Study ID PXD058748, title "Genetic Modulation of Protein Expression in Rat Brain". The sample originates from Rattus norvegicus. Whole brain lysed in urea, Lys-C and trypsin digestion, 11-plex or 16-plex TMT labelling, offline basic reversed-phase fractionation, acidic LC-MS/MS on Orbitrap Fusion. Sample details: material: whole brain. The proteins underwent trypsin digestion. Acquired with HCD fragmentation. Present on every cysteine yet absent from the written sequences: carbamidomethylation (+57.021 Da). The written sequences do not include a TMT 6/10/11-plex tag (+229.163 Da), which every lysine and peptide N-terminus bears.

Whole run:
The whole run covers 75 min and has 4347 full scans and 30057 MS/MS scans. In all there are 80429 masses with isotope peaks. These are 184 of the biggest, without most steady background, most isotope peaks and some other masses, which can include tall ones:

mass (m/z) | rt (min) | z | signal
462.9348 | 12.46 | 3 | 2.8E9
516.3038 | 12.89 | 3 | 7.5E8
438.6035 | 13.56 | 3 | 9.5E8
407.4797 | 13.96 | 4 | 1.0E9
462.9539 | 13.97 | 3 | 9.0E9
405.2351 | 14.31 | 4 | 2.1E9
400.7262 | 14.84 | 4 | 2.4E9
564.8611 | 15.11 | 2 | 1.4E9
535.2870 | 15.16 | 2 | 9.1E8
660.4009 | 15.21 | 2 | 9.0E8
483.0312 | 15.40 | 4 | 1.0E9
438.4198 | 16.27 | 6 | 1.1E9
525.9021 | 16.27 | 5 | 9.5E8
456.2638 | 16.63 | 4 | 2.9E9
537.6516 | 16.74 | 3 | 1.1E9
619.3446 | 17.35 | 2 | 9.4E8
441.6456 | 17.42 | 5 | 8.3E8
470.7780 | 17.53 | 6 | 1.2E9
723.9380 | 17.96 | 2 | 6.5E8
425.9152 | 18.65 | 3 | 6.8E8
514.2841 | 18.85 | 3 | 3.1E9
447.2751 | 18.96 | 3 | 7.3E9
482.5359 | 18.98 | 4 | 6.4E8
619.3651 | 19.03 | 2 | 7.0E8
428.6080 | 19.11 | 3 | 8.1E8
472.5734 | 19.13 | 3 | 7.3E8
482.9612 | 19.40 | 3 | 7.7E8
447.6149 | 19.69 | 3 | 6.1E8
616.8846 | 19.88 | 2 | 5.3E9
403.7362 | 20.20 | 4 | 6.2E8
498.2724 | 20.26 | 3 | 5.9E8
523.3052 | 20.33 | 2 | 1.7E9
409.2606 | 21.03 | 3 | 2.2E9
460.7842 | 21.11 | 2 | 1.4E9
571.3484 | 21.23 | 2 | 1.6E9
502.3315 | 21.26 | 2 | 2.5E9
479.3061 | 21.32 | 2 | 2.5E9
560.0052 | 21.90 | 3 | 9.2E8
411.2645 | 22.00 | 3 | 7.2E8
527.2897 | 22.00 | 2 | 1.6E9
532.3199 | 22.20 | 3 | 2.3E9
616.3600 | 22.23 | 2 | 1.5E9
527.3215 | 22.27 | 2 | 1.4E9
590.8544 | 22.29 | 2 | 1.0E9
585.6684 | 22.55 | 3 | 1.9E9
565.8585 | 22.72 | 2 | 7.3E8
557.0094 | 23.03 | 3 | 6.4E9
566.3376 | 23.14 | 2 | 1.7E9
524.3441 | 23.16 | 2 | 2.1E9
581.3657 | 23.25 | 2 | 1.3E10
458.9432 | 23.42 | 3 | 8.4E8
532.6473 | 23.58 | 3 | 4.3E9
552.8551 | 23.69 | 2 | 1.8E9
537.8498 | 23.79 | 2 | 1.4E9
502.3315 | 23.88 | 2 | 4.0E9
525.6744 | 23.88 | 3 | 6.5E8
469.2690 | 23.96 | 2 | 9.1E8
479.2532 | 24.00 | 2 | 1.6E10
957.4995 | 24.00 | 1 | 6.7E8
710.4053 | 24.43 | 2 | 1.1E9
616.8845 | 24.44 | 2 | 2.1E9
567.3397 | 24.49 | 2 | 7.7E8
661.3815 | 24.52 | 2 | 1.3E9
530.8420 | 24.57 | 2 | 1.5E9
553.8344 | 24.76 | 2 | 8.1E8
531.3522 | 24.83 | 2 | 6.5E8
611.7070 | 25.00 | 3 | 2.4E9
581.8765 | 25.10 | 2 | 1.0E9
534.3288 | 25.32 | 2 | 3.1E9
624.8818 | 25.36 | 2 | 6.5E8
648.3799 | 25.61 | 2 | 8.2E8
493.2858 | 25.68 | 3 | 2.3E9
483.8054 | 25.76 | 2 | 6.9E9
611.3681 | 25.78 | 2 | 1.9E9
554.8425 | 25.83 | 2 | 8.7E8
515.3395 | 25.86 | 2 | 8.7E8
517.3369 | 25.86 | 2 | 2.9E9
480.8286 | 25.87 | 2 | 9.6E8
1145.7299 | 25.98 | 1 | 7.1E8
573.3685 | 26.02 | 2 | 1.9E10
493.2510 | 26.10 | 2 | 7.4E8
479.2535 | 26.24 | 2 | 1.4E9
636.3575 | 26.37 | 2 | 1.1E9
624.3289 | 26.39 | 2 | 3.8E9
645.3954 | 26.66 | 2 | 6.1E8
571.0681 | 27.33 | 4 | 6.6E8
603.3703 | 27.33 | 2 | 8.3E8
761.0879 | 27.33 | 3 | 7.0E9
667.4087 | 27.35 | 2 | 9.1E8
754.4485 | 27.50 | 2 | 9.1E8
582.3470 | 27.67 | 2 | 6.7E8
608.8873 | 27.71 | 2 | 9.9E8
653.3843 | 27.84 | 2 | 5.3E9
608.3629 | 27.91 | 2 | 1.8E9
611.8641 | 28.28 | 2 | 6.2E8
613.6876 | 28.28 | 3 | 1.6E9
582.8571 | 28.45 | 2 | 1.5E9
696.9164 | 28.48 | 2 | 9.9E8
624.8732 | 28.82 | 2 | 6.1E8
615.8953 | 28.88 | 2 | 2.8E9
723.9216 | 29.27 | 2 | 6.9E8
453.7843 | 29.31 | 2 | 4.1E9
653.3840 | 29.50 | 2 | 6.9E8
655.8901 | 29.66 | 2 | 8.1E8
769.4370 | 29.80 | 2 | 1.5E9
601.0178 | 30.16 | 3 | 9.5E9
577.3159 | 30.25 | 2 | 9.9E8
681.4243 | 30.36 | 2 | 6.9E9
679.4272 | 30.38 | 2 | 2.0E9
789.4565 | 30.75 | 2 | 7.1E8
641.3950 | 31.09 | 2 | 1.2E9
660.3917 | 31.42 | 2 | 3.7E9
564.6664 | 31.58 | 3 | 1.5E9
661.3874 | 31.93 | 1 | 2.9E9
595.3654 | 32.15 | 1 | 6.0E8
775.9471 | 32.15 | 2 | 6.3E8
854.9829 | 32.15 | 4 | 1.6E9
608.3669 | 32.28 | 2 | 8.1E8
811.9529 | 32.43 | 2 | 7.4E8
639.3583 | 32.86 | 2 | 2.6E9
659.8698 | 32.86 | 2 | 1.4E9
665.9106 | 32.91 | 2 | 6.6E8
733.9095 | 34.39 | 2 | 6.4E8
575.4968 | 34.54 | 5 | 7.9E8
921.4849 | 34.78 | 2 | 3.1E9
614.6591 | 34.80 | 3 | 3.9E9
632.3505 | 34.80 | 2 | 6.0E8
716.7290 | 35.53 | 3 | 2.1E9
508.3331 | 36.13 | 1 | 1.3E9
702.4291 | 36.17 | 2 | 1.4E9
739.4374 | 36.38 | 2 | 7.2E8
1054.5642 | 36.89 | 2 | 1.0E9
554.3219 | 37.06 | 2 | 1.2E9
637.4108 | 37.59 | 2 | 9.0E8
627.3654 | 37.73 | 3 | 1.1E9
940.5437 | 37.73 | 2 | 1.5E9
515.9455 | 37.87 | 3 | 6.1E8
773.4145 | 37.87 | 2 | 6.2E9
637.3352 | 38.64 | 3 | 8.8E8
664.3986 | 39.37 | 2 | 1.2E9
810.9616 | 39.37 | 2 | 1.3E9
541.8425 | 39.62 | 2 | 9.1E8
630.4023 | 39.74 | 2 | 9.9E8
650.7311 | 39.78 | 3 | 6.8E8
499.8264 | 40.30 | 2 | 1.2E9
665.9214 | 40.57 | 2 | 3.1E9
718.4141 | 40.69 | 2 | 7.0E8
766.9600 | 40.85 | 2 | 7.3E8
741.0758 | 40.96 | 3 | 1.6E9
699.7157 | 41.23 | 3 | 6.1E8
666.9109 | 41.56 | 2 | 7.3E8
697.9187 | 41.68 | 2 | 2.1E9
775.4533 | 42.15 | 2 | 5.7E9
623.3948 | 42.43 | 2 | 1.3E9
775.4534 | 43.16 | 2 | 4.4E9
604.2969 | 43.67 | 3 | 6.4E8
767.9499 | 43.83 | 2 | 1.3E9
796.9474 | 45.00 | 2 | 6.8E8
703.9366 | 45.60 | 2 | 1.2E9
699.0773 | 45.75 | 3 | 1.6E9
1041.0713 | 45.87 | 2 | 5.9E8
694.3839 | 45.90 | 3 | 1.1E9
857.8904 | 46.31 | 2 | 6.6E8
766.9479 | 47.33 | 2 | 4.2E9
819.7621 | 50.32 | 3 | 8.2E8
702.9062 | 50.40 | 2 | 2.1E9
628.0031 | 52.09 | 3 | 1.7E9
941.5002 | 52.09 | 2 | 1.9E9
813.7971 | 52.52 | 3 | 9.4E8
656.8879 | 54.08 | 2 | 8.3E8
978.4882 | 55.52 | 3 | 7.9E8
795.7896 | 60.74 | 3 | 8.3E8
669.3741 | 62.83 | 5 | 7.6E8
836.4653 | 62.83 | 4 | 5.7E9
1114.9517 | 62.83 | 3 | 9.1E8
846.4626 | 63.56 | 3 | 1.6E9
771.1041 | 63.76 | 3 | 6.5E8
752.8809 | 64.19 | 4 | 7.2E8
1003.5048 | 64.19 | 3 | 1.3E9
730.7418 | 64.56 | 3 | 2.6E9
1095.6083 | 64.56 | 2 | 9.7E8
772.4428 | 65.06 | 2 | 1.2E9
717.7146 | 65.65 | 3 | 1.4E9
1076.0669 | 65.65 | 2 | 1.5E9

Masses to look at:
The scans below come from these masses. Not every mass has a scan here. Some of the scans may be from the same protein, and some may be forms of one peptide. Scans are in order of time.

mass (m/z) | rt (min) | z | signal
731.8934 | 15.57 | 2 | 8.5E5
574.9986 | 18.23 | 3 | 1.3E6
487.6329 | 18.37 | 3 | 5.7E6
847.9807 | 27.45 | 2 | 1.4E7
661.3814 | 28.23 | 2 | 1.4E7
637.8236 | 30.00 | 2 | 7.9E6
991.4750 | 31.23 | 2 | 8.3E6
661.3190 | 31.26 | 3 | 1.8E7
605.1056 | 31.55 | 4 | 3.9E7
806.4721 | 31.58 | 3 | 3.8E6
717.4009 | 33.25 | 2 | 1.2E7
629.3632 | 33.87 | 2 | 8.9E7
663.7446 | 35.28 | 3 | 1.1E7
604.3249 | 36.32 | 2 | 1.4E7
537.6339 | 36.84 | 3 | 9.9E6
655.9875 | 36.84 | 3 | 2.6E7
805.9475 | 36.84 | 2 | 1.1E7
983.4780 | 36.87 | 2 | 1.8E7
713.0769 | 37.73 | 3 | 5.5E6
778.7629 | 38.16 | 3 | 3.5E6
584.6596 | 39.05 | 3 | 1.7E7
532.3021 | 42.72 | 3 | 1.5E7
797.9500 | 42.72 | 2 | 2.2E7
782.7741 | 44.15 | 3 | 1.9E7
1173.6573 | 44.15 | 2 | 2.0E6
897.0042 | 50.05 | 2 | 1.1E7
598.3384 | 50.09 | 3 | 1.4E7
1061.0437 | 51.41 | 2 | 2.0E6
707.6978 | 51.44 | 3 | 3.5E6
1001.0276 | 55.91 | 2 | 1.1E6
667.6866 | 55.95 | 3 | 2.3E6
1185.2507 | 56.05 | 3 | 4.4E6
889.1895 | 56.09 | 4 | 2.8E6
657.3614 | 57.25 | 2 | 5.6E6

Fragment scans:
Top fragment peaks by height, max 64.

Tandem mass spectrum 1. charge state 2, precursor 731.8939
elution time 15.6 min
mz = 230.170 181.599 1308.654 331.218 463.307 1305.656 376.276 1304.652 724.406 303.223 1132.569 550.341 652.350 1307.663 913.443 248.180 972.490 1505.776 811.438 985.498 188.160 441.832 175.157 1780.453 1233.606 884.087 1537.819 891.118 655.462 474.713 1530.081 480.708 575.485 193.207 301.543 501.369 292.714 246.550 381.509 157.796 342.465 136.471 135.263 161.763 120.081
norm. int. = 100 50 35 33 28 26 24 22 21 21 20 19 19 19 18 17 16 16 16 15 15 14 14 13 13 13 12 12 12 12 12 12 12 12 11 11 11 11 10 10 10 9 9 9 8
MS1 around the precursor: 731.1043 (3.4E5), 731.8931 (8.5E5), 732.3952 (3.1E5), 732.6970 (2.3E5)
Call: TFSSSSSSSK
Confidence: 0.99
From: RCG35999, isoform CRA_b (Smtn, A6IKC2)
Fragment annotation:
120.081  immonium F
230.170  cleaved tag
303.223  a1
331.218  b1
376.276  y1
463.307  y2
550.341  y3
652.350  b4
724.406  y5
811.438  y6
913.443  b7
985.498  y8
1132.569  y9

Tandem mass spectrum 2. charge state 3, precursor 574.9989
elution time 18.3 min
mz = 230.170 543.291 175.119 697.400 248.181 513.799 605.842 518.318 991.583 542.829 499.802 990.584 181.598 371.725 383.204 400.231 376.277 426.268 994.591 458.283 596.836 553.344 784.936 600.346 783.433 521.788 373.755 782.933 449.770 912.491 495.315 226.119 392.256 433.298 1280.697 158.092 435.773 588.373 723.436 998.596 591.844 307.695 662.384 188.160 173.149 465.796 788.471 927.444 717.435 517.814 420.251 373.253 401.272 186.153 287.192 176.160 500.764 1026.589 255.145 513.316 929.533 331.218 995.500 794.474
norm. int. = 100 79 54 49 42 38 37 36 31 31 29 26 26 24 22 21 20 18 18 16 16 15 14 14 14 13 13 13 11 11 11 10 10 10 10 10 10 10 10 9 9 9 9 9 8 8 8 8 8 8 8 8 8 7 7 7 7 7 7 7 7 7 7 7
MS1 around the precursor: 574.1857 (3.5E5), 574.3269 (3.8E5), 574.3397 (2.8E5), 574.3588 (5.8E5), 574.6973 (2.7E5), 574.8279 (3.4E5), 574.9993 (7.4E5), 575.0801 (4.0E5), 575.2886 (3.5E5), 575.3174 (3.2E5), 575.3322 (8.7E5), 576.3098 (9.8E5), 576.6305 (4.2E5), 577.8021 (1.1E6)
Call: GRPLSASQPSLPQR
Confidence: 0.99
From: Potassium/sodium hyperpolarization-activated cyclic nucleotide-gated channel 3 (Hcn3, Q9JKA8)
Fragment annotation:
158.092  y1-NH3
175.119  y1
230.170  cleaved tag
287.192  b1
383.204  y3-NH3
400.231  y3
426.268  b2-NH3
449.770  b7^2+
513.316  y4
513.799  b8^2+
596.836  b10-H2O^2+
600.346  y5
605.842  b10^2+
662.384  b11^2+
697.400  y6
723.436  b5-NH3
794.474  b6-NH3
912.491  y8
998.596  a8
1026.589  b8
1280.697  y12

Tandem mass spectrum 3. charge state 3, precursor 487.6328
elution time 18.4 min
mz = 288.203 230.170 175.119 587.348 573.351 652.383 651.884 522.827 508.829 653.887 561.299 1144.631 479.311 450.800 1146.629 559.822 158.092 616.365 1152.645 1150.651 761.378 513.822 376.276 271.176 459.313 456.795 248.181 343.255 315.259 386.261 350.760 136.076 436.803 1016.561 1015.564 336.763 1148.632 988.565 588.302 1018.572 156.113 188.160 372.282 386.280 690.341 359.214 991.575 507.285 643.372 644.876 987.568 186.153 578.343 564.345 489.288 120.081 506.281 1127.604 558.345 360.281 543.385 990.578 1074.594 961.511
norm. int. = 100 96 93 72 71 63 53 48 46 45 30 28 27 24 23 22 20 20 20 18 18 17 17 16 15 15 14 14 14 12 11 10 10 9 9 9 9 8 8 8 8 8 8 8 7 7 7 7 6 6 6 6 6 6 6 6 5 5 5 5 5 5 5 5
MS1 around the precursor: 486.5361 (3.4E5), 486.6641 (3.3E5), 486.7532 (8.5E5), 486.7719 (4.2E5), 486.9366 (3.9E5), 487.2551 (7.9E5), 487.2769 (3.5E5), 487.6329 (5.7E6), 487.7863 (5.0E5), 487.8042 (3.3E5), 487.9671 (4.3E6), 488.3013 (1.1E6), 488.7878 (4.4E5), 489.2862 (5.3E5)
Call: LKAEGSEIR
Confidence: 0.99
From: Protein disulfide-isomerase (P4hb, P04785)
Fragment annotation:
158.092  y1-NH3
175.119  y1
230.170  cleaved tag
271.176  y2-NH3
288.203  y2
315.259  a1
343.255  b1
350.760  b2^2+
386.280  b3^2+
450.800  b4^2+
479.311  b5^2+
513.822  b6-H2O^2+
522.827  b6^2+
558.345  KAE internal
559.822  y8^2+
561.299  y5
578.343  b7-H2O^2+
587.348  b7^2+
690.341  y6
761.378  y7

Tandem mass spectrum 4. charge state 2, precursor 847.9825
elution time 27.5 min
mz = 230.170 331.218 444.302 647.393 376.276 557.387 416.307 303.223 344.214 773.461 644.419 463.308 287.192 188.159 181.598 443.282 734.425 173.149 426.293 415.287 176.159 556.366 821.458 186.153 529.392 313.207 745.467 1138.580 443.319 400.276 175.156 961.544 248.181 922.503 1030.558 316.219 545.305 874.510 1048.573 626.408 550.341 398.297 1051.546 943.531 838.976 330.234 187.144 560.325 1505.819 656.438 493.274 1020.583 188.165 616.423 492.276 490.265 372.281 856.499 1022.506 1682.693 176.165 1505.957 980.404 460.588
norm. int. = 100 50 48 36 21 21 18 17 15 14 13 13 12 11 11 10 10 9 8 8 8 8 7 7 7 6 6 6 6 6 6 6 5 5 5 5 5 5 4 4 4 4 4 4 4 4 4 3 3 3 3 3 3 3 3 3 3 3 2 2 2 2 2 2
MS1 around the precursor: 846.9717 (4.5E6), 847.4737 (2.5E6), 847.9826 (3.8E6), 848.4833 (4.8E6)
Call: TLLSETSSPSSK
Confidence: 0.99
From: ubiquitinyl hydrolase 1 (Usp24, A0A8I6A2B7)
Fragment annotation:
230.170  cleaved tag
303.223  a1
331.218  b1
376.276  y1
416.307  a2
426.293  b2-H2O
444.302  b2
463.308  y2
529.392  a3
550.341  y3
557.387  b3
616.423  a4
626.408  b4-H2O
644.419  b4
647.393  y4
734.425  y5
745.467  a5
773.461  b5
821.458  y6
838.976  prec-H2O^2+
856.499  b6-H2O
874.510  b6
922.503  y7
943.531  b7-H2O
961.544  b7
1020.583  a8
1030.558  b8-H2O
1048.573  b8
1051.546  y8
1138.580  y9

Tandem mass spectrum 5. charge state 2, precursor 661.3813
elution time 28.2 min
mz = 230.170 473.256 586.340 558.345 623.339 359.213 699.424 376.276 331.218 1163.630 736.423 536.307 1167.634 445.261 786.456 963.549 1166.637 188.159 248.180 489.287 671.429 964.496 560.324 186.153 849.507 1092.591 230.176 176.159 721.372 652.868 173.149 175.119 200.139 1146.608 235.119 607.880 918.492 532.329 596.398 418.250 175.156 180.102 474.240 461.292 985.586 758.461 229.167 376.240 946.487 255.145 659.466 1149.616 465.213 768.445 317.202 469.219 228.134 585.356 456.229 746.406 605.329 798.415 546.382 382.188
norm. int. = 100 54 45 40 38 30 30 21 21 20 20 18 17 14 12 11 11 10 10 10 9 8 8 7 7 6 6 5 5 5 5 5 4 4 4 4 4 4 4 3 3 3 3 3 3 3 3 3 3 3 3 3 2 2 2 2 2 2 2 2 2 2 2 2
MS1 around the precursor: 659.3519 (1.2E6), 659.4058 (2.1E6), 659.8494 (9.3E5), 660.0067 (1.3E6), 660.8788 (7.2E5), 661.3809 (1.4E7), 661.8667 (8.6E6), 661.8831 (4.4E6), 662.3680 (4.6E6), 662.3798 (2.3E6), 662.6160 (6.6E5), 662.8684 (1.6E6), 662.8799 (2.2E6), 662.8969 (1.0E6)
Call: ENLLSCK
Confidence: 0.99
From: Exocyst complex component 4 (Exoc4, Q62824)
Fragment annotation:
200.139  NL-CO internal
228.134  NL internal
230.170  cleaved tag
331.218  a1
359.213  b1
376.276  y1
445.261  a2
456.229  b2-NH3
473.256  b2
474.240  LLSC internal
536.307  y2
558.345  a3
586.340  b3
605.329  y3-H2O
623.339  y3
652.868  prec-NH3^2+
671.429  a4
699.424  b4
736.423  y4
758.461  a5
768.445  b5-H2O
786.456  b5
849.507  y5
918.492  a6
946.487  b6
963.549  y6

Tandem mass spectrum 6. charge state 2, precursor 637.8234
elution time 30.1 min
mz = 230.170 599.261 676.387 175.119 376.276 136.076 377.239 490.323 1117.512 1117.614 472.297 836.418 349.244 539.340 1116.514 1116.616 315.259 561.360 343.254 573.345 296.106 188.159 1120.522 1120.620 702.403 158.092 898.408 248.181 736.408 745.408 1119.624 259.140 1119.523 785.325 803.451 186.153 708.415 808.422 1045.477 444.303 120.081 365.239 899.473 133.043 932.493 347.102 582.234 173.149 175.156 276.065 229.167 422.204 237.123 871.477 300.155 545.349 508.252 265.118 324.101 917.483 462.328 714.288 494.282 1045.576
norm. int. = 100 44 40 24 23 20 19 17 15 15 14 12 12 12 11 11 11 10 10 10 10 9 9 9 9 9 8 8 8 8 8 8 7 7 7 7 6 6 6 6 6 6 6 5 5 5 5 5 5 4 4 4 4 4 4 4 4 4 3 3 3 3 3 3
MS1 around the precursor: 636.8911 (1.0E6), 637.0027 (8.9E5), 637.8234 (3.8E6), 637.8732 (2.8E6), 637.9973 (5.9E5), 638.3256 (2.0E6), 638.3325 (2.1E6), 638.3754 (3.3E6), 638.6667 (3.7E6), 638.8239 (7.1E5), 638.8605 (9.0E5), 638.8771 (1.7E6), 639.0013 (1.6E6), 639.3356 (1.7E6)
Call: FIADCYTR
Confidence: 0.99
From: ubiquitinyl hydrolase 1 (Usp24, A0A8I6A2B7)
Fragment annotation:
120.081  immonium F
133.043  immonium C(cam)
136.076  immonium Y
158.092  y1-NH3
175.119  y1
230.170  cleaved tag
259.140  y2-NH3
300.155  IAD internal
347.102  ADC internal
349.244  a1
377.239  b1
422.204  y3-NH3
462.328  a2
490.323  b2
561.360  b3
582.234  y4-NH3
599.261  y4
676.387  b4
714.288  y5
785.325  y6
808.422  a5
836.418  b5
898.408  y7

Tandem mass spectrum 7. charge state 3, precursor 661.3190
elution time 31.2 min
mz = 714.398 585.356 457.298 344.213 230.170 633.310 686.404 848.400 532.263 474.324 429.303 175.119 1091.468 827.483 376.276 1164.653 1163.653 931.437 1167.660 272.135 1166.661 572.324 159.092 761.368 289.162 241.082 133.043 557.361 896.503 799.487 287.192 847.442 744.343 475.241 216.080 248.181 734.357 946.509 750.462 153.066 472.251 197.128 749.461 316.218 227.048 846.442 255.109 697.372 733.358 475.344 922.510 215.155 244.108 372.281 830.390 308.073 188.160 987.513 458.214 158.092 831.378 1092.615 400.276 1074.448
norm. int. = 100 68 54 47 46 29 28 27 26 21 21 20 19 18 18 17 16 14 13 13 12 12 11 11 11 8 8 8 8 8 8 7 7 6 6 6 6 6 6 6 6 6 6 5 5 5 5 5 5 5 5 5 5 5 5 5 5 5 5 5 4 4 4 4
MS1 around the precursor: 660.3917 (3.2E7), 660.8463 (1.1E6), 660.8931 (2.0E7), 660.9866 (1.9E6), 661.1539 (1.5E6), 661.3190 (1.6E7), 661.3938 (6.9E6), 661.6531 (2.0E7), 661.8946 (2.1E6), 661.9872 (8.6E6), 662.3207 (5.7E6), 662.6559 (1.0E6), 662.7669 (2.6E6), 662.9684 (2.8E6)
Call: NIQEICM[+15.9949]SQTGWNR
Confidence: 0.99
From: Glucose-6-phosphate 1-dehydrogenase (G6pdx, P05370)
Fragment annotation:
133.043  immonium C(cam)
158.092  y1-NH3
159.092  immonium W
175.119  y1
230.170  cleaved tag
244.108  GW internal
272.135  y2-NH3
289.162  y2
308.073  CM[+15.9949] internal
316.218  a1
344.213  b1
429.303  a2
457.298  b2
458.214  y3-NH3
475.241  y3
532.263  y4
557.361  a3
585.356  b3
633.310  y5
686.404  a4
697.372  b4-NH3
714.398  b4
744.343  y6-NH3
761.368  y6
799.487  a5
827.483  b5
830.390  y7-H2O
831.378  y7-NH3
848.400  y7
931.437  y8-CH4SO
987.513  b6
1091.468  y9-CH4SO

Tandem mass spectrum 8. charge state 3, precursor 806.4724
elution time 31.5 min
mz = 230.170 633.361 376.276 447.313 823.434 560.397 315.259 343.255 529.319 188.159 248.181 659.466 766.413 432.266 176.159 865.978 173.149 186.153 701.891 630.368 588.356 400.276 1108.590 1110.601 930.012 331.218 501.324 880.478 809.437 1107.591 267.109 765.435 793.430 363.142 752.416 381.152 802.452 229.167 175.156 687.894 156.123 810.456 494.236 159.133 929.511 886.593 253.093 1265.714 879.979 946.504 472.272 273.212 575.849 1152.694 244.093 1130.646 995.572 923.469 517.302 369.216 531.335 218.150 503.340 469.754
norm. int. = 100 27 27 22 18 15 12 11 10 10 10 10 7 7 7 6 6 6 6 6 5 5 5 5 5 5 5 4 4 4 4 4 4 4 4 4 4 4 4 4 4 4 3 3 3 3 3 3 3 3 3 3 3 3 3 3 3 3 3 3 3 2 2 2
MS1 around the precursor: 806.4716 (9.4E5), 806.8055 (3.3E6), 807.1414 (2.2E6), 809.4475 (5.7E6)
Call: LGETYKDHENIVIAK
Confidence: 0.99
From: Protein disulfide-isomerase (P4hb, P04785)
Fragment annotation:
230.170  cleaved tag
244.093  EN internal
253.093  DH internal
267.109  HE internal
315.259  a1
343.255  b1
363.142  HEN-H2O internal
376.276  y1
381.152  HEN internal
400.276  b2
447.313  y2
494.236  HENI internal
501.324  a3
529.319  b3
560.397  y3
575.849  b6^2+
630.368  b4
633.361  b7^2+
659.466  y4
701.891  b8^2+
765.435  a5
766.413  b9^2+
793.430  b5
823.434  b10^2+
879.979  b11^2+
880.478  b11^2+ isotope
886.593  y6
929.511  b12^2+
930.012  b12^2+ isotope
1152.694  y8
1265.714  b7

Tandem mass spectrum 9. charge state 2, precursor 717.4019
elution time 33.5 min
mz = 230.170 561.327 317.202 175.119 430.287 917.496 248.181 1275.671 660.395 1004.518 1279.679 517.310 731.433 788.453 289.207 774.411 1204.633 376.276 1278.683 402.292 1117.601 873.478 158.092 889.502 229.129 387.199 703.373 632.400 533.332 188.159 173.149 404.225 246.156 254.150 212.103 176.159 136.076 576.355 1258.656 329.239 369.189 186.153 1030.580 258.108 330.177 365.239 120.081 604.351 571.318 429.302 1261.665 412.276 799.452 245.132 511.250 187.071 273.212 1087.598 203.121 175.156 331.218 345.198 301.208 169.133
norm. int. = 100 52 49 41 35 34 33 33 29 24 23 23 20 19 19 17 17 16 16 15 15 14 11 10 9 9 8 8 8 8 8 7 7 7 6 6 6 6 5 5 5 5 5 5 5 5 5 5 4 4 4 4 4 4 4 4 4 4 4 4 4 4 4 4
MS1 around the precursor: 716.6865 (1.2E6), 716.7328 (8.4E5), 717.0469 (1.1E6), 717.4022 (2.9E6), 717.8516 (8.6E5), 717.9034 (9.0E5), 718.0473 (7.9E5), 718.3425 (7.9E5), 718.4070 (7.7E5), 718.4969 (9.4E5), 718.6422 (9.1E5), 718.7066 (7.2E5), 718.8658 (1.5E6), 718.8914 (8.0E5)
Call: SIMVAGELGTAR
Confidence: 0.99
From: Host cell factor 1 (Hcfc1, D3ZN95)
Fragment annotation:
158.092  y1-NH3
175.119  y1
187.071  GE internal
229.129  y2-NH3
230.170  cleaved tag
245.132  IM internal
246.156  y2
258.108  AGE internal
289.207  a1
317.202  b1
330.177  y3-NH3
387.199  y4-NH3
402.292  a2
404.225  y4
412.276  b2-H2O
430.287  b2
517.310  y5
533.332  a3
561.327  b3
632.400  a4
660.395  b4
703.373  y7
731.433  b5
774.411  y8
788.453  b6
873.478  y9
889.502  a7
917.496  b7
1004.518  y10
1030.580  b8
1087.598  b9
1117.601  y11

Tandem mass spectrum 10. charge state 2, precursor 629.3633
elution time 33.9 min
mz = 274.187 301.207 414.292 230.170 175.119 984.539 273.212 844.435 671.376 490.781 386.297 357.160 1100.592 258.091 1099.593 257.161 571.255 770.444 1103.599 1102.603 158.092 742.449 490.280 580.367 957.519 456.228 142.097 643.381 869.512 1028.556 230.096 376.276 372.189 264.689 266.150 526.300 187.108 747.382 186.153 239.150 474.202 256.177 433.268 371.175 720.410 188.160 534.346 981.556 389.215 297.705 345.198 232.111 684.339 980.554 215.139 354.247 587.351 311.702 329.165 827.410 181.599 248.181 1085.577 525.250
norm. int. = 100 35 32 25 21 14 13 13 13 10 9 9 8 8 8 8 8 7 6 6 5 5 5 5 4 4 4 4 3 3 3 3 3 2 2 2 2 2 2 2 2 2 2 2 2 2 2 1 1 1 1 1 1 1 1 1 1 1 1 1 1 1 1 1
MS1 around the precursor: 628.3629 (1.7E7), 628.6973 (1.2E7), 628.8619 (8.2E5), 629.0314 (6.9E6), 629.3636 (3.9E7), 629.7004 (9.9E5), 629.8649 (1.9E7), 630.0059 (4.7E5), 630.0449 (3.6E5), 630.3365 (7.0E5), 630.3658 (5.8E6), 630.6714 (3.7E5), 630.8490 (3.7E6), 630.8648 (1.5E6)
Call: ALPCVVDVR
Confidence: 0.99
From: Hydroxysteroid dehydrogenase-like protein 2 (Hsdl2, Q4V8F9)
Fragment annotation:
158.092  y1-NH3
175.119  y1
230.096  PC-CO internal
230.170  cleaved tag
256.177  y2-H2O
257.161  y2-NH3
258.091  PC internal
273.212  a1
274.187  y2
301.207  b1
357.160  PCV internal
371.175  LPC internal
372.189  y3-NH3
386.297  a2
389.215  y3
414.292  b2
456.228  PCVV internal
474.202  CVVD internal
571.255  PCVVD internal
587.351  y5
643.381  a4
671.376  b4
742.449  a5
747.382  y6
770.444  b5
827.410  y7-NH3
844.435  y7
869.512  b6
957.519  y8
984.539  b7

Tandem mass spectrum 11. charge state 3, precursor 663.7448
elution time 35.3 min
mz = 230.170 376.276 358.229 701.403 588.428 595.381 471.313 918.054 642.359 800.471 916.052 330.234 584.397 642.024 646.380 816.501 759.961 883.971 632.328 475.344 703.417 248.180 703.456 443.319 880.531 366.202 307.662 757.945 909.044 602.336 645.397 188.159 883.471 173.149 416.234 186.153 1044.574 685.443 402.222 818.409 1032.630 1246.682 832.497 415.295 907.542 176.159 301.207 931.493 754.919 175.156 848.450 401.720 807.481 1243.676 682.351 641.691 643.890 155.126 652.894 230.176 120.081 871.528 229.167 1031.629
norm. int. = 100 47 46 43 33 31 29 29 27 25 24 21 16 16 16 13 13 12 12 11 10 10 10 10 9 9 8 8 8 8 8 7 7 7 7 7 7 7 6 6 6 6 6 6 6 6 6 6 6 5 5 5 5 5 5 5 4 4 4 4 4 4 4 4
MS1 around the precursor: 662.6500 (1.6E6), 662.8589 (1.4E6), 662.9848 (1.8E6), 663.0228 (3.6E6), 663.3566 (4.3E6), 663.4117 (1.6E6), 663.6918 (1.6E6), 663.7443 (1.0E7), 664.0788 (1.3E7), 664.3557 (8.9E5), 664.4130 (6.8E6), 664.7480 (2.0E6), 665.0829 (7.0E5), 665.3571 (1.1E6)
Call: QIITDKEDLVK
Confidence: 0.99
From: Vacuolar protein sorting-associated protein 37A (Vps37a, A6JPV3)
Fragment annotation:
230.170  cleaved tag
330.234  a1
358.229  b1
376.276  y1
443.319  a2
471.313  b2
475.344  y2
584.397  b3
588.428  y3
595.381  y6^2+
602.336  DKE internal
643.890  b7^2+
652.894  y7^2+
685.443  b4
701.403  b8^2+
703.417  y8^2+
703.456  y4
757.945  b9^2+
759.961  y9^2+
800.471  b5
807.481  b10^2+
816.501  y10^2+
832.497  y5

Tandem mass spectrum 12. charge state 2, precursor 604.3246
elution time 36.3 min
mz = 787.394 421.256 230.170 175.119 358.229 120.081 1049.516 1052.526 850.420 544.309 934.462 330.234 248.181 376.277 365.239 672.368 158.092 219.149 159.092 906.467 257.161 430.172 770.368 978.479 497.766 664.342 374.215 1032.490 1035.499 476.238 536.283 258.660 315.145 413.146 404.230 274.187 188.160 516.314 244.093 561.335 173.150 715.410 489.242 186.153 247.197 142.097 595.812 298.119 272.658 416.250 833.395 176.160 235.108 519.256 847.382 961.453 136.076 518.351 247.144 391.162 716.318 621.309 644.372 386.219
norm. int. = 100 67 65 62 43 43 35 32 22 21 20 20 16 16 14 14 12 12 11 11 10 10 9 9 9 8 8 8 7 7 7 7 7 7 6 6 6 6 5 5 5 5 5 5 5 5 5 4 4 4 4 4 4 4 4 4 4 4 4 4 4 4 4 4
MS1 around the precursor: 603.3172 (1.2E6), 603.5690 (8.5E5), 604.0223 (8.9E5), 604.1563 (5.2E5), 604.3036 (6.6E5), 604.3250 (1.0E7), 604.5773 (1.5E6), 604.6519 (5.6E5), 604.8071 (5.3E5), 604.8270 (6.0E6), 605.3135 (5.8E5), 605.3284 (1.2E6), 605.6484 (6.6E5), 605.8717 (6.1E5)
Call: QWQDFVR
Confidence: 0.99
From: Nucleoredoxin (Nxn, A0A8I6A4C2)
Fragment annotation:
120.081  immonium F
158.092  y1-NH3
159.092  immonium W
175.119  y1
219.149  FV-CO internal
230.170  cleaved tag
244.093  QD internal
247.144  FV internal
257.161  y2-NH3
274.187  y2
315.145  WQ internal
330.234  a1
358.229  b1
391.162  QDF internal
404.230  y3-NH3
421.256  y3
430.172  WQD internal
516.314  a2
519.256  y4-NH3
536.283  y4
544.309  b2
595.812  prec-NH3^2+
644.372  a3
664.342  y5
672.368  b3
770.368  b4-NH3
787.394  b4
833.395  y6-NH3
850.420  y6
906.467  a5
934.462  b5

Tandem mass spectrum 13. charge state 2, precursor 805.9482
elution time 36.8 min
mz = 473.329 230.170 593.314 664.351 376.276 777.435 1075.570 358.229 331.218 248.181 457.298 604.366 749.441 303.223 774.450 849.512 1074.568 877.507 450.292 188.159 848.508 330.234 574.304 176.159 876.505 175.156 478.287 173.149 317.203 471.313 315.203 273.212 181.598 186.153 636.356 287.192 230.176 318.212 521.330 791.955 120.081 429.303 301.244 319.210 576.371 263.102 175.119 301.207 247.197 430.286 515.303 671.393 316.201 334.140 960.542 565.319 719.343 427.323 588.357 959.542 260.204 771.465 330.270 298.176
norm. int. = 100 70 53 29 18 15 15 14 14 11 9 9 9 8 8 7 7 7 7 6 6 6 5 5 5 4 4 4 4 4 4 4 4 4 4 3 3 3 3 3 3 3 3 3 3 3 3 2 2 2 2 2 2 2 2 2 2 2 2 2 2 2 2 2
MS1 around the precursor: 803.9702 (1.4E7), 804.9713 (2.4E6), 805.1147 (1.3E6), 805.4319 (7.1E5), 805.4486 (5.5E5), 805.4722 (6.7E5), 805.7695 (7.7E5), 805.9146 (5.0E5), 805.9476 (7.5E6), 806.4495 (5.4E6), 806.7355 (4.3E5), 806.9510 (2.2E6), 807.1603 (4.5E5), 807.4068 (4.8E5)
Call: TFDAIVM[+15.9949]DPK
Confidence: 0.99
From: Protein disulfide-isomerase A4 (Pdia4, P38659)
Fragment annotation:
120.081  immonium F
230.170  cleaved tag
263.102  FD internal
303.223  a1
331.218  b1
334.140  FDA internal
376.276  y1
450.292  a2
473.329  y2
478.287  b2
565.319  a3
588.357  y3
593.314  b3
636.356  a4
664.351  b4
671.393  y4-CH4SO
749.441  a5
777.435  b5
848.508  a6
876.505  b6
959.542  b7-CH4SO
960.542  b7-CH4SO isotope
1074.568  b8-CH4SO

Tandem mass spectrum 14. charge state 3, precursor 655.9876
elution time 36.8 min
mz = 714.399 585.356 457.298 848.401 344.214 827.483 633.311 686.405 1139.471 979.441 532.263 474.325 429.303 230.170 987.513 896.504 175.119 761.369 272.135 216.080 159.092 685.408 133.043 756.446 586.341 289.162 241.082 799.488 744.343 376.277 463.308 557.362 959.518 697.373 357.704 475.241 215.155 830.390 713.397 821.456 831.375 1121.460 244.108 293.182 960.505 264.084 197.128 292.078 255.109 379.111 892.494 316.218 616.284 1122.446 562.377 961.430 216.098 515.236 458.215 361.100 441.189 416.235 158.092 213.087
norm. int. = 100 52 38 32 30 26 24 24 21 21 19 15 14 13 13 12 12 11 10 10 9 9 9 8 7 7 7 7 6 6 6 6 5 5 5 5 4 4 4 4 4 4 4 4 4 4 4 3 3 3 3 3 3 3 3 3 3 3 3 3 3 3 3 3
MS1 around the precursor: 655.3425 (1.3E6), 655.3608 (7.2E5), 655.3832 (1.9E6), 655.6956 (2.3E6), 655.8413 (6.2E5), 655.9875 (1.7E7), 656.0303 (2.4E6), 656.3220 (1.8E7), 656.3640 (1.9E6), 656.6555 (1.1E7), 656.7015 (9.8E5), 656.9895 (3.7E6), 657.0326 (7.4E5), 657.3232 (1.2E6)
Compared with scan 7, the neutral mass is about 15.99 Da lighter. The peaks in common include scan 7's b6, y1, y2, y3, y4, y5, y6 and y7.
Call: NIQEICMSQTGWNR
Confidence: 0.99
From: Glucose-6-phosphate 1-dehydrogenase (G6pdx, P05370)
Fragment annotation:
133.043  immonium C(cam)
158.092  y1-NH3
159.092  immonium W
175.119  y1
216.098  SQ internal
230.170  cleaved tag
244.108  GW internal
264.084  CM-CO internal
272.135  y2-NH3
289.162  y2
292.078  CM internal
316.218  a1
344.214  b1
361.100  CMS-H2O internal
379.111  CMS internal
429.303  a2
457.298  b2
458.215  y3-NH3
475.241  y3
515.236  y4-NH3
532.263  y4
557.362  a3
585.356  b3
616.284  y5-NH3
633.311  y5
686.405  a4
697.373  b4-NH3
714.399  b4
744.343  y6-NH3
761.369  y6
799.488  a5
827.483  b5
830.390  y7-H2O
831.375  y7-NH3
848.401  y7
959.518  a6
961.430  y8-H2O
979.441  y8
987.513  b6
1121.460  y9-H2O
1122.446  y9-NH3
1139.471  y9

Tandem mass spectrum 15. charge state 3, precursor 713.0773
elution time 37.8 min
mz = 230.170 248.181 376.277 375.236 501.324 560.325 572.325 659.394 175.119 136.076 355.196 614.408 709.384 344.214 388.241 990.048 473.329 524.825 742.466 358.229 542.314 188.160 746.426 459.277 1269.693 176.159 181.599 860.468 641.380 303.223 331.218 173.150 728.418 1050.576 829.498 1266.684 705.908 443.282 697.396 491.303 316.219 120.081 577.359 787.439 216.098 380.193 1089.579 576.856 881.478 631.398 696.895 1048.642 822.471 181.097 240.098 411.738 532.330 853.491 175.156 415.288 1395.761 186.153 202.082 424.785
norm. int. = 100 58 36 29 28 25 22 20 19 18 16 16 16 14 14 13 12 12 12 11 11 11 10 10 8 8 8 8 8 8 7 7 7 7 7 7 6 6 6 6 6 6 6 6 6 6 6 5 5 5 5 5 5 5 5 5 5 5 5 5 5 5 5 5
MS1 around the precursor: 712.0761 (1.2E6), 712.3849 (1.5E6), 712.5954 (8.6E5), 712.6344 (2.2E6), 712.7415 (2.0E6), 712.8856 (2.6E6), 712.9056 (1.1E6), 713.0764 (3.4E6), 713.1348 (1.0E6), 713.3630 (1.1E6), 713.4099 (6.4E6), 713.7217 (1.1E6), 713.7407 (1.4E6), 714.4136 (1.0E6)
Call: TGLLQSMEAEKDK
Confidence: 0.99
From: Calcium-binding and coiled-coil domain-containing protein 1 (Calcoco1, Q66HR5)
Fragment annotation:
230.170  cleaved tag
303.223  a1
331.218  b1
376.277  y1
388.241  b2
424.785  y3^2+
473.329  a3
491.303  y2
501.324  b3
524.825  y5^2+
614.408  b4
742.466  b5
829.498  b6
881.478  b12^2+
1048.642  y5
1089.579  b8
1395.761  y8

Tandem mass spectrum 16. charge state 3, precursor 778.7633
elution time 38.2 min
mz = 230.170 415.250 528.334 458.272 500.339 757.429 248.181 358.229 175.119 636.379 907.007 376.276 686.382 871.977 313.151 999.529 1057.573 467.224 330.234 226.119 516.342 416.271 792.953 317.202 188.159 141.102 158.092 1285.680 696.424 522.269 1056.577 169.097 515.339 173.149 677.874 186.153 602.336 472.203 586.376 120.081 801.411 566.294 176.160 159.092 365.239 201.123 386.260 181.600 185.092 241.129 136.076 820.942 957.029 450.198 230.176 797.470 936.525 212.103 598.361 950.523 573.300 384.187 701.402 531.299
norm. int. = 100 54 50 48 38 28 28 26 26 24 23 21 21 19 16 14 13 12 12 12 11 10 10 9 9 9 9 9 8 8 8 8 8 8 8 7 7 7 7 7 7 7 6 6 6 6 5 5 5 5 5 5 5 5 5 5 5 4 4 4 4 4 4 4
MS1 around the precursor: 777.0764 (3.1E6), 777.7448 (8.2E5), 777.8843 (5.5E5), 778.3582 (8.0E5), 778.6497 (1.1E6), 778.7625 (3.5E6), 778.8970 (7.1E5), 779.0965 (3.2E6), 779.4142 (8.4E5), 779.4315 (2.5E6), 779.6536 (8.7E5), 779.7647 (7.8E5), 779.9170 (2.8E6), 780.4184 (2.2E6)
Call: QGLPATSDIKDIDSLM[+15.9949]R
Confidence: 0.99
From: Phospholipid-transporting ATPase (Atp8a1, A6JDA0)
Fragment annotation:
158.092  y1-NH3
175.119  y1
230.170  cleaved tag
330.234  a1
358.229  b1
415.250  b2
458.272  y4-CH4SO
472.203  PATSD internal
500.339  a3
522.269  y4
528.334  b3
573.300  y5-CH4SO
586.376  DIK internal
686.382  y6-CH4SO
696.424  b5
701.402  DIKD internal
757.429  prec-CH4SO^3+
792.953  b11^2+
797.470  b6
801.411  y7-CH4SO
907.007  b13^2+
950.523  b14^2+
999.529  b8

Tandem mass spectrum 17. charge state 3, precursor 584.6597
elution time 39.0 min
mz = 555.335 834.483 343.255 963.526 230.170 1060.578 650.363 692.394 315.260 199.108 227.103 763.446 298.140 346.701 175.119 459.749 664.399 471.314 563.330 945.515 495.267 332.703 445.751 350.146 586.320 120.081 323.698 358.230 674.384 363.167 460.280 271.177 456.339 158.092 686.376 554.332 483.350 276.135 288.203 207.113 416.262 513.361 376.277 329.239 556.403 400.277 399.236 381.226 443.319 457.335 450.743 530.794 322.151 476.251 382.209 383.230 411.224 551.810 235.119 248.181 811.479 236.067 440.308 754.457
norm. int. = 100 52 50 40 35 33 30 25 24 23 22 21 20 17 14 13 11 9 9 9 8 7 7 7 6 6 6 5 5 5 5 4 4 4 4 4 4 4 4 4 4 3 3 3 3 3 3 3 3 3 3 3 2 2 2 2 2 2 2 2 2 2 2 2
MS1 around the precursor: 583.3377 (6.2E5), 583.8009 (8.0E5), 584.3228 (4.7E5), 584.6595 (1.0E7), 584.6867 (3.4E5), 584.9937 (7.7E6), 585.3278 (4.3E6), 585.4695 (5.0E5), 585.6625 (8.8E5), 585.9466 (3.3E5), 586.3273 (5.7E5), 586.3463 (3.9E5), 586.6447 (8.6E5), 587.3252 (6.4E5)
Call: IPDHPEALSFQIR
Confidence: 0.99
From: Phosphatidylinositol 3,4,5-trisphosphate-dependent Rac exchanger 1 protein (Prex1, A0A8I6GLR6)
Fragment annotation:
120.081  immonium F
158.092  y1-NH3
175.119  y1
199.108  PE-CO internal
227.103  PE internal
230.170  cleaved tag
235.119  HP internal
271.177  y2-NH3
276.135  FQ internal
288.203  y2
298.140  PEA internal
315.260  a1
343.255  b1
346.701  b4^2+
350.146  PDH internal
363.167  SFQ internal
399.236  y3-NH3
411.224  PEAL internal
416.262  y3
440.308  b2
450.743  b6-H2O^2+
459.749  b6^2+
476.251  LSFQ internal
495.267  b7^2+
530.794  y9^2+
551.810  b8^2+
555.335  b3
563.330  y4
586.320  b9-H2O^2+
650.363  y5
664.399  a4
674.384  b4-H2O
692.394  b4
763.446  y6
834.483  y7
945.515  y8-H2O
963.526  y8
1060.578  y9

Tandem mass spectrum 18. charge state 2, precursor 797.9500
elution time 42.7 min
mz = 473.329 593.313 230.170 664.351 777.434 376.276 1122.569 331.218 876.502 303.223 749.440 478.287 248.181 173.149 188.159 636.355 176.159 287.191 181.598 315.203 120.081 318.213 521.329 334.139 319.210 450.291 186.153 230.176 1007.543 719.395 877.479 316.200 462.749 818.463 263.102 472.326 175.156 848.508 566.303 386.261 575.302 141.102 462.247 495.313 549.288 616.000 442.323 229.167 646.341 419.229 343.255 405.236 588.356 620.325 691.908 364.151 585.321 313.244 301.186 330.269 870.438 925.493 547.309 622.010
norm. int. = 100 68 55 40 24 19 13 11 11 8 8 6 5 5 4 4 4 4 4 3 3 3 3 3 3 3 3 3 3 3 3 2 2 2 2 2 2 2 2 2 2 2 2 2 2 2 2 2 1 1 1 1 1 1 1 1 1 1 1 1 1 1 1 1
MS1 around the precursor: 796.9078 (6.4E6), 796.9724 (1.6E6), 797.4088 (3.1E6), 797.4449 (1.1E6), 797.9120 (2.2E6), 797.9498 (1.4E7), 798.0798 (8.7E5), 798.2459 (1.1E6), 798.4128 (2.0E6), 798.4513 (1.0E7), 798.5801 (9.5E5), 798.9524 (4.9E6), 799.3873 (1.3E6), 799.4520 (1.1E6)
Compared with scan 13, this peptide measures about 16.00 Da lighter. The peaks in common include that scan's b2, b3, b4, b5, b6, y1, y2 and y3.
Call: TFDAIVMDPK
Confidence: 0.99
From: Protein disulfide-isomerase A4 (Pdia4, P38659)
Fragment annotation:
120.081  immonium F
230.170  cleaved tag
263.102  FD internal
303.223  a1
331.218  b1
334.139  FDA internal
376.276  y1
450.291  a2
473.329  y2
478.287  b2
575.302  b3-H2O
588.356  y3
593.313  b3
636.355  a4
646.341  b4-H2O
664.351  b4
719.395  y4
749.440  a5
777.434  b5
818.463  y5
848.508  a6
876.502  b6
1007.543  b7
1122.569  b8

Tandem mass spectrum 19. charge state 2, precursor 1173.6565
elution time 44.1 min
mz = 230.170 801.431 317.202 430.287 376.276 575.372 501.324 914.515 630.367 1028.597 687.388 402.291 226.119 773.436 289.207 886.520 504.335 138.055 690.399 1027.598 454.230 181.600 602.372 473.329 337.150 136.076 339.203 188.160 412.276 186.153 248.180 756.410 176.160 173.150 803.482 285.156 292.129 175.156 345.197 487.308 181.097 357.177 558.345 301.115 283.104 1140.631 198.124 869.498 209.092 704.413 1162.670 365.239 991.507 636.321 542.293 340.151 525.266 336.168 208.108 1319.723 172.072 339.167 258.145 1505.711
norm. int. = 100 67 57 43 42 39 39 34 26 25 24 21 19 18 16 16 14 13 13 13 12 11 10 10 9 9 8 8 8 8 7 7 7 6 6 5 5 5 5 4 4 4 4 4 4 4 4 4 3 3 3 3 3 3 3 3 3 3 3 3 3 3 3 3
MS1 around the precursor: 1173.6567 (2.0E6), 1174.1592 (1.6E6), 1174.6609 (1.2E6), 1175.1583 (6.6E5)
Call: SLAEGNLLYQPQLDAQK
Confidence: 0.99
From: VPS37B subunit of ESCRT-I (Vps37b, D3ZU64)
Fragment annotation:
136.076  immonium Y
172.072  GN internal
198.124  QP-CO internal
226.119  QP internal
230.170  cleaved tag
283.104  EGN-H2O internal
285.156  GNL internal
289.207  a1
292.129  YQ internal
301.115  EGN internal
317.202  b1
339.203  PQL internal
357.177  QLD internal
376.276  y1
402.291  a2
412.276  b2-H2O
430.287  b2
454.230  PQLD internal
473.329  a3
487.308  y2-NH3
501.324  b3
504.335  y2
525.266  PQLDA internal
558.345  y3-NH3
575.372  y3
602.372  a4
630.367  b4
687.388  b5
690.399  y4
773.436  a6
801.431  b6
803.482  y5
886.520  a7
914.515  b7
1027.598  b8
1028.597  y7
1319.723  y9

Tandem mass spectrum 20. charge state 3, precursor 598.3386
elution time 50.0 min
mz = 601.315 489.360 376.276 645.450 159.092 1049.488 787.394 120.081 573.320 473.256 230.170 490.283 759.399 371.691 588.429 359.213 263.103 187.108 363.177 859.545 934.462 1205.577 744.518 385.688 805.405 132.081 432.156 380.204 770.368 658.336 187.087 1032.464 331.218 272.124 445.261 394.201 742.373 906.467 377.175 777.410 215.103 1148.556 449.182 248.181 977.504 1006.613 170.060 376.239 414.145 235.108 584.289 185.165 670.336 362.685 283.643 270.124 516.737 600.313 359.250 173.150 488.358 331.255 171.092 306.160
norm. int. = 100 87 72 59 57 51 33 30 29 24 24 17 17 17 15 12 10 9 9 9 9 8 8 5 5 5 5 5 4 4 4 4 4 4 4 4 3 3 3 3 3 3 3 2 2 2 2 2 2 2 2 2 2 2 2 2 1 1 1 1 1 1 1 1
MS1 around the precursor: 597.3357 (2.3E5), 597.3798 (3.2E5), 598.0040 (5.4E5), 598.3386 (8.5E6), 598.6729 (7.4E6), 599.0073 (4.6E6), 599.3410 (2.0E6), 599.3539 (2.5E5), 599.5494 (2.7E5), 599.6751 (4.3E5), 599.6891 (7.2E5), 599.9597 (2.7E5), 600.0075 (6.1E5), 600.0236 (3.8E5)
Call: ENQWFDVGVIK
Confidence: 0.99
From: Host cell factor 1 (Hcfc1, D3ZN95)
Fragment annotation:
120.081  immonium F
159.092  immonium W
187.108  DV-CO internal
215.103  DV internal
230.170  cleaved tag
235.108  FD-CO internal
263.103  FD internal
272.124  DVG internal
331.218  a1
359.213  b1
359.250  y1-NH3
376.276  y1
445.261  a2
449.182  WFD internal
473.256  b2
489.360  y2
573.320  a3
584.289  b3-NH3
588.429  y3
601.315  b3
645.450  y4
744.518  y5
759.399  a4
770.368  b4-NH3
787.394  b4
859.545  y6
906.467  a5
934.462  b5
1006.613  y7
1032.464  b6-NH3
1049.488  b6
1148.556  b7
1205.577  b8

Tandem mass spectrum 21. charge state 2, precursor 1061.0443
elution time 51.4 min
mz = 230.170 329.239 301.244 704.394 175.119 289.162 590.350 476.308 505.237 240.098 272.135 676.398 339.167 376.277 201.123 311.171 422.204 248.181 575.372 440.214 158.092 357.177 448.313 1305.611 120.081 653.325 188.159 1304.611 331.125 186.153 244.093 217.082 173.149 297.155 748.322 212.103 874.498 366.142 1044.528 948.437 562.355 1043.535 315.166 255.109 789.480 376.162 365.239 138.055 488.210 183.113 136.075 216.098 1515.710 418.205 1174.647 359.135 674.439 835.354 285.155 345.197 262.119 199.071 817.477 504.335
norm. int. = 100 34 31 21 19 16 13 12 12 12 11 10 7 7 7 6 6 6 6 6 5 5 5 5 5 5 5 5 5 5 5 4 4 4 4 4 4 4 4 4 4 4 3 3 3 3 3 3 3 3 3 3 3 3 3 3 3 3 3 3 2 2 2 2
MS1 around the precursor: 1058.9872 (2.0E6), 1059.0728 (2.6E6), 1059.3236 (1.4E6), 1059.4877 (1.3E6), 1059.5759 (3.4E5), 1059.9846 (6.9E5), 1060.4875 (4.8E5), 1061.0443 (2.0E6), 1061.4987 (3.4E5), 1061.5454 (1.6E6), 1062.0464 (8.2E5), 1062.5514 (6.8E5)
Call: VFNNIGADLLSGGESENR
Confidence: 0.99
From: SCY1-like protein 2 (Scyl2, A0A0G2JVC2)
Fragment annotation:
120.081  immonium F
158.092  y1-NH3
175.119  y1
183.113  LS-H2O internal
199.071  ES-H2O internal
201.123  LS internal
216.098  EN-CO internal
217.082  ES internal
230.170  cleaved tag
244.093  EN internal
262.119  FN internal
272.135  y2-NH3
285.155  NIG internal
289.162  y2
301.244  a1
315.166  LSGG internal
329.239  b1
331.125  SEN internal
357.177  IGAD internal
376.162  FNN internal
418.205  y3
448.313  a2
476.308  b2
488.210  y4-NH3
505.237  y4
562.355  a3
590.350  b3
676.398  a4
704.394  b4
748.322  y7
789.480  a5
817.477  b5
835.354  y8
874.498  b6
948.437  y9
1043.535  b8-NH3
1304.611  y13
1305.611  y13 isotope

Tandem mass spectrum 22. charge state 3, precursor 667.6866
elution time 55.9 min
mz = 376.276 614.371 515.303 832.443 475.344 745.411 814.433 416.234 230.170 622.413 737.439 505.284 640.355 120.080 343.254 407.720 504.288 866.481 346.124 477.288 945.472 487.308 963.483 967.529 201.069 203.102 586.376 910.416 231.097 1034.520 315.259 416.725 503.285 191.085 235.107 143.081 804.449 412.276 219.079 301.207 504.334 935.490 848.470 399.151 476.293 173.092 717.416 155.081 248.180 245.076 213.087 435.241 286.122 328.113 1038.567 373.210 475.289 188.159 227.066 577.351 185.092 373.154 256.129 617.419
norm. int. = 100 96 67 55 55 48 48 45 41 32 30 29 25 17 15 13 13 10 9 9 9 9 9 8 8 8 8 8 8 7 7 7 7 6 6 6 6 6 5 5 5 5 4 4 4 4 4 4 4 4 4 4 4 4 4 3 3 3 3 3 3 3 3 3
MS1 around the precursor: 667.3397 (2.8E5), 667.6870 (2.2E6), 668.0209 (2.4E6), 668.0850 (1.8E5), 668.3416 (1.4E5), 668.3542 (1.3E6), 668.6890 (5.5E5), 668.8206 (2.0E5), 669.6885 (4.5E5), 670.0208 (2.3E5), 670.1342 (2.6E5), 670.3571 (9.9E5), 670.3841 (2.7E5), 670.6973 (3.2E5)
Call: ADVVMSMATEDFVK
Confidence: 0.99
From: Hydroxysteroid dehydrogenase-like protein 2 (Hsdl2, Q4V8F9)
Fragment annotation:
120.080  immonium F
155.081  AT-H2O internal
173.092  AT internal
191.085  MS-CO internal
201.069  MS-H2O internal
203.102  TE-CO internal
213.087  TE-H2O internal
219.079  MS internal
227.066  ED-H2O internal
230.170  cleaved tag
231.097  TE internal
245.076  ED internal
301.207  b1
328.113  TED-H2O internal
346.124  TED internal
376.276  y1
416.234  b2
475.344  y2
487.308  a3
515.303  b3
586.376  a4
614.371  b4
622.413  y3
717.416  a5
737.439  y4
745.411  b5
804.449  a6
814.433  b6-H2O
832.443  b6
848.470  y5-H2O
866.481  y5
935.490  a7
945.472  b7-H2O
963.483  b7
967.529  y6
1034.520  b8
1038.567  y7

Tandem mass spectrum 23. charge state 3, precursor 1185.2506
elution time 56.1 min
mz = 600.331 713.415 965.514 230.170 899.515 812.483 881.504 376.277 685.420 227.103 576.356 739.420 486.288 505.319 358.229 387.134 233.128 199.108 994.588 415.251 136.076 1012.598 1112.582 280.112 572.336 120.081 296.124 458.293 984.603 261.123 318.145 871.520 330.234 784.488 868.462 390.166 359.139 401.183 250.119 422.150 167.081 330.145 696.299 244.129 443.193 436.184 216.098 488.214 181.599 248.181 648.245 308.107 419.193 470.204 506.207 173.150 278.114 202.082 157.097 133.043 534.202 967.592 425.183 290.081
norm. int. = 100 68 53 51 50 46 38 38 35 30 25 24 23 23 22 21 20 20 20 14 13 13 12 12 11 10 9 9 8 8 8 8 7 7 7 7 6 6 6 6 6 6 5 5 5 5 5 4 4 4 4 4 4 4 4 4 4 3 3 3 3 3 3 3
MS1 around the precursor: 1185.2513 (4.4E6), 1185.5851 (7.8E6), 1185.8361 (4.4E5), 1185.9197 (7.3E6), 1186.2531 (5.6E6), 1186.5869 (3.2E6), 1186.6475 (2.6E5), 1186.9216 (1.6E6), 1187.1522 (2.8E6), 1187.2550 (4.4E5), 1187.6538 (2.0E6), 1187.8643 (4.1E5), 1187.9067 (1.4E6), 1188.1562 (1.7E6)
Call: QGANIVSLPECFNSPYGTNYFPEYAEK
Confidence: 0.99
From: Omega-amidase NIT2 (Nit2, Q497B0)
Fragment annotation:
120.081  immonium F
133.043  immonium C(cam)
136.076  immonium Y
199.108  PE-CO internal
202.082  NS internal
216.098  TN internal
227.103  PE internal
230.170  cleaved tag
233.128  PY-CO internal
250.119  NY-CO internal
261.123  PY internal
278.114  NY internal
280.112  CF-CO internal
290.081  EC internal
308.107  CF internal
318.145  PYG internal
330.234  a1
358.229  b1
376.277  y1
387.134  PEC internal
390.166  PEY internal
415.251  b2
419.193  PYGT internal
422.150  CFN internal
425.183  NYF internal
436.184  YGTN internal
458.293  a3
486.288  b3
505.319  y2
534.202  PECF internal
572.336  a4
576.356  y3
600.331  b4
648.245  PECFN internal
685.420  a5
696.299  PYGTNY internal
713.415  b5
739.420  y4
784.488  a6
812.483  b6
868.462  y5
871.520  a7
881.504  b7-H2O
899.515  b7
965.514  y6
984.603  a8
994.588  b8-H2O
1012.598  b8
1112.582  y7

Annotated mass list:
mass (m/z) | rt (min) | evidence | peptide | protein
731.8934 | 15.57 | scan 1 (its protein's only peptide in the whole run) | TFSSSSSSSK | Smtn (rests on one peptide)
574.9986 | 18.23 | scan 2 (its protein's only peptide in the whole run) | GRPLSASQPSLPQR | Hcn3 (rests on one peptide)
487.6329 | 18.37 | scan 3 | LKAEGSEIR | P4hb
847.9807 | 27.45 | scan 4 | TLLSETSSPSSK | Usp24
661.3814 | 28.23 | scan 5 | ENLLSCK | Exoc4
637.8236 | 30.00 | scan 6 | FIADCYTR | Usp24
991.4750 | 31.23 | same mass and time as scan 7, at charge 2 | NIQEICM[+15.9949]SQTGWNR | G6pdx
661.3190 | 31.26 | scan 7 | NIQEICM[+15.9949]SQTGWNR | G6pdx
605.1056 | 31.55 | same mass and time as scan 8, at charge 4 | LGETYKDHENIVIAK | P4hb
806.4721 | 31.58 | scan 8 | LGETYKDHENIVIAK | P4hb
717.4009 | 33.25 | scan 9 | SIMVAGELGTAR | Hcfc1
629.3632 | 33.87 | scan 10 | ALPCVVDVR | Hsdl2
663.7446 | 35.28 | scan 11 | QIITDKEDLVK | Vps37a
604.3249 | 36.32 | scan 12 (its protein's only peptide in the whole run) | QWQDFVR | Nxn (rests on one peptide)
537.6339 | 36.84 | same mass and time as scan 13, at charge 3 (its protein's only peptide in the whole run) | TFDAIVM[+15.9949]DPK | Pdia4 (rests on one peptide)
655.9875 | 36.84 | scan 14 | NIQEICMSQTGWNR | G6pdx
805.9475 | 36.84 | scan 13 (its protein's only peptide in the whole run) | TFDAIVM[+15.9949]DPK | Pdia4 (rests on one peptide)
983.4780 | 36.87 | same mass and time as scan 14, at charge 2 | NIQEICMSQTGWNR | G6pdx
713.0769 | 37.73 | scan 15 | TGLLQSMEAEKDK | Calcoco1
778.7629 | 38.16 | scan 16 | QGLPATSDIKDIDSLM[+15.9949]R | Atp8a1
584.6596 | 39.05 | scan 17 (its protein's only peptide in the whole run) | IPDHPEALSFQIR | Prex1 (rests on one peptide)
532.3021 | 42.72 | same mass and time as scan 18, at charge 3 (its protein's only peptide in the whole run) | TFDAIVMDPK | Pdia4 (rests on one peptide)
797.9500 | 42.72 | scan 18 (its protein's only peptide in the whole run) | TFDAIVMDPK | Pdia4 (rests on one peptide)
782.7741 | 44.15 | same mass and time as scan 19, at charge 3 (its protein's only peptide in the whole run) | SLAEGNLLYQPQLDAQK | Vps37b (rests on one peptide)
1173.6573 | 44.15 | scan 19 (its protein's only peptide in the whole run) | SLAEGNLLYQPQLDAQK | Vps37b (rests on one peptide)
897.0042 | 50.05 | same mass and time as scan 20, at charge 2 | ENQWFDVGVIK | Hcfc1
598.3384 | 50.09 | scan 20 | ENQWFDVGVIK | Hcfc1
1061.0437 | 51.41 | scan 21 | VFNNIGADLLSGGESENR | Scyl2
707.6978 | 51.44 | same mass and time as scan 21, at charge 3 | VFNNIGADLLSGGESENR | Scyl2
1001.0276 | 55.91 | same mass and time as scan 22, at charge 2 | ADVVMSMATEDFVK | Hsdl2
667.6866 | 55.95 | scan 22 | ADVVMSMATEDFVK | Hsdl2
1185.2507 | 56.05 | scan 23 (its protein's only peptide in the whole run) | QGANIVSLPECFNSPYGTNYFPEYAEK | Nit2 (rests on one peptide)
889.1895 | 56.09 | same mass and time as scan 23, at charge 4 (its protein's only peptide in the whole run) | QGANIVSLPECFNSPYGTNYFPEYAEK | Nit2 (rests on one peptide)
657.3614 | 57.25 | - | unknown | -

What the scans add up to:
- Scans 3 and 8: 2 peptides of Protein disulfide-isomerase (P4hb, P04785). These scans cover residues 72-80 and 412-426 of its 509 residues.
- Scans 4 and 6: 2 peptides of ubiquitinyl hydrolase 1 (Usp24, A0A8I6A2B7). These scans cover residues 886-893 and 1146-1157 of its 2637 residues.
- Scans 9 and 20: 2 peptides of Host cell factor 1 (Hcfc1, D3ZN95). These scans cover residues 1249-1260 and 1820-1830 of its 2034 residues.
- Scans 10 and 22: 2 peptides of Hydroxysteroid dehydrogenase-like protein 2 (Hsdl2, Q4V8F9). These scans cover residues 68-76 and 471-484 of its 524 residues.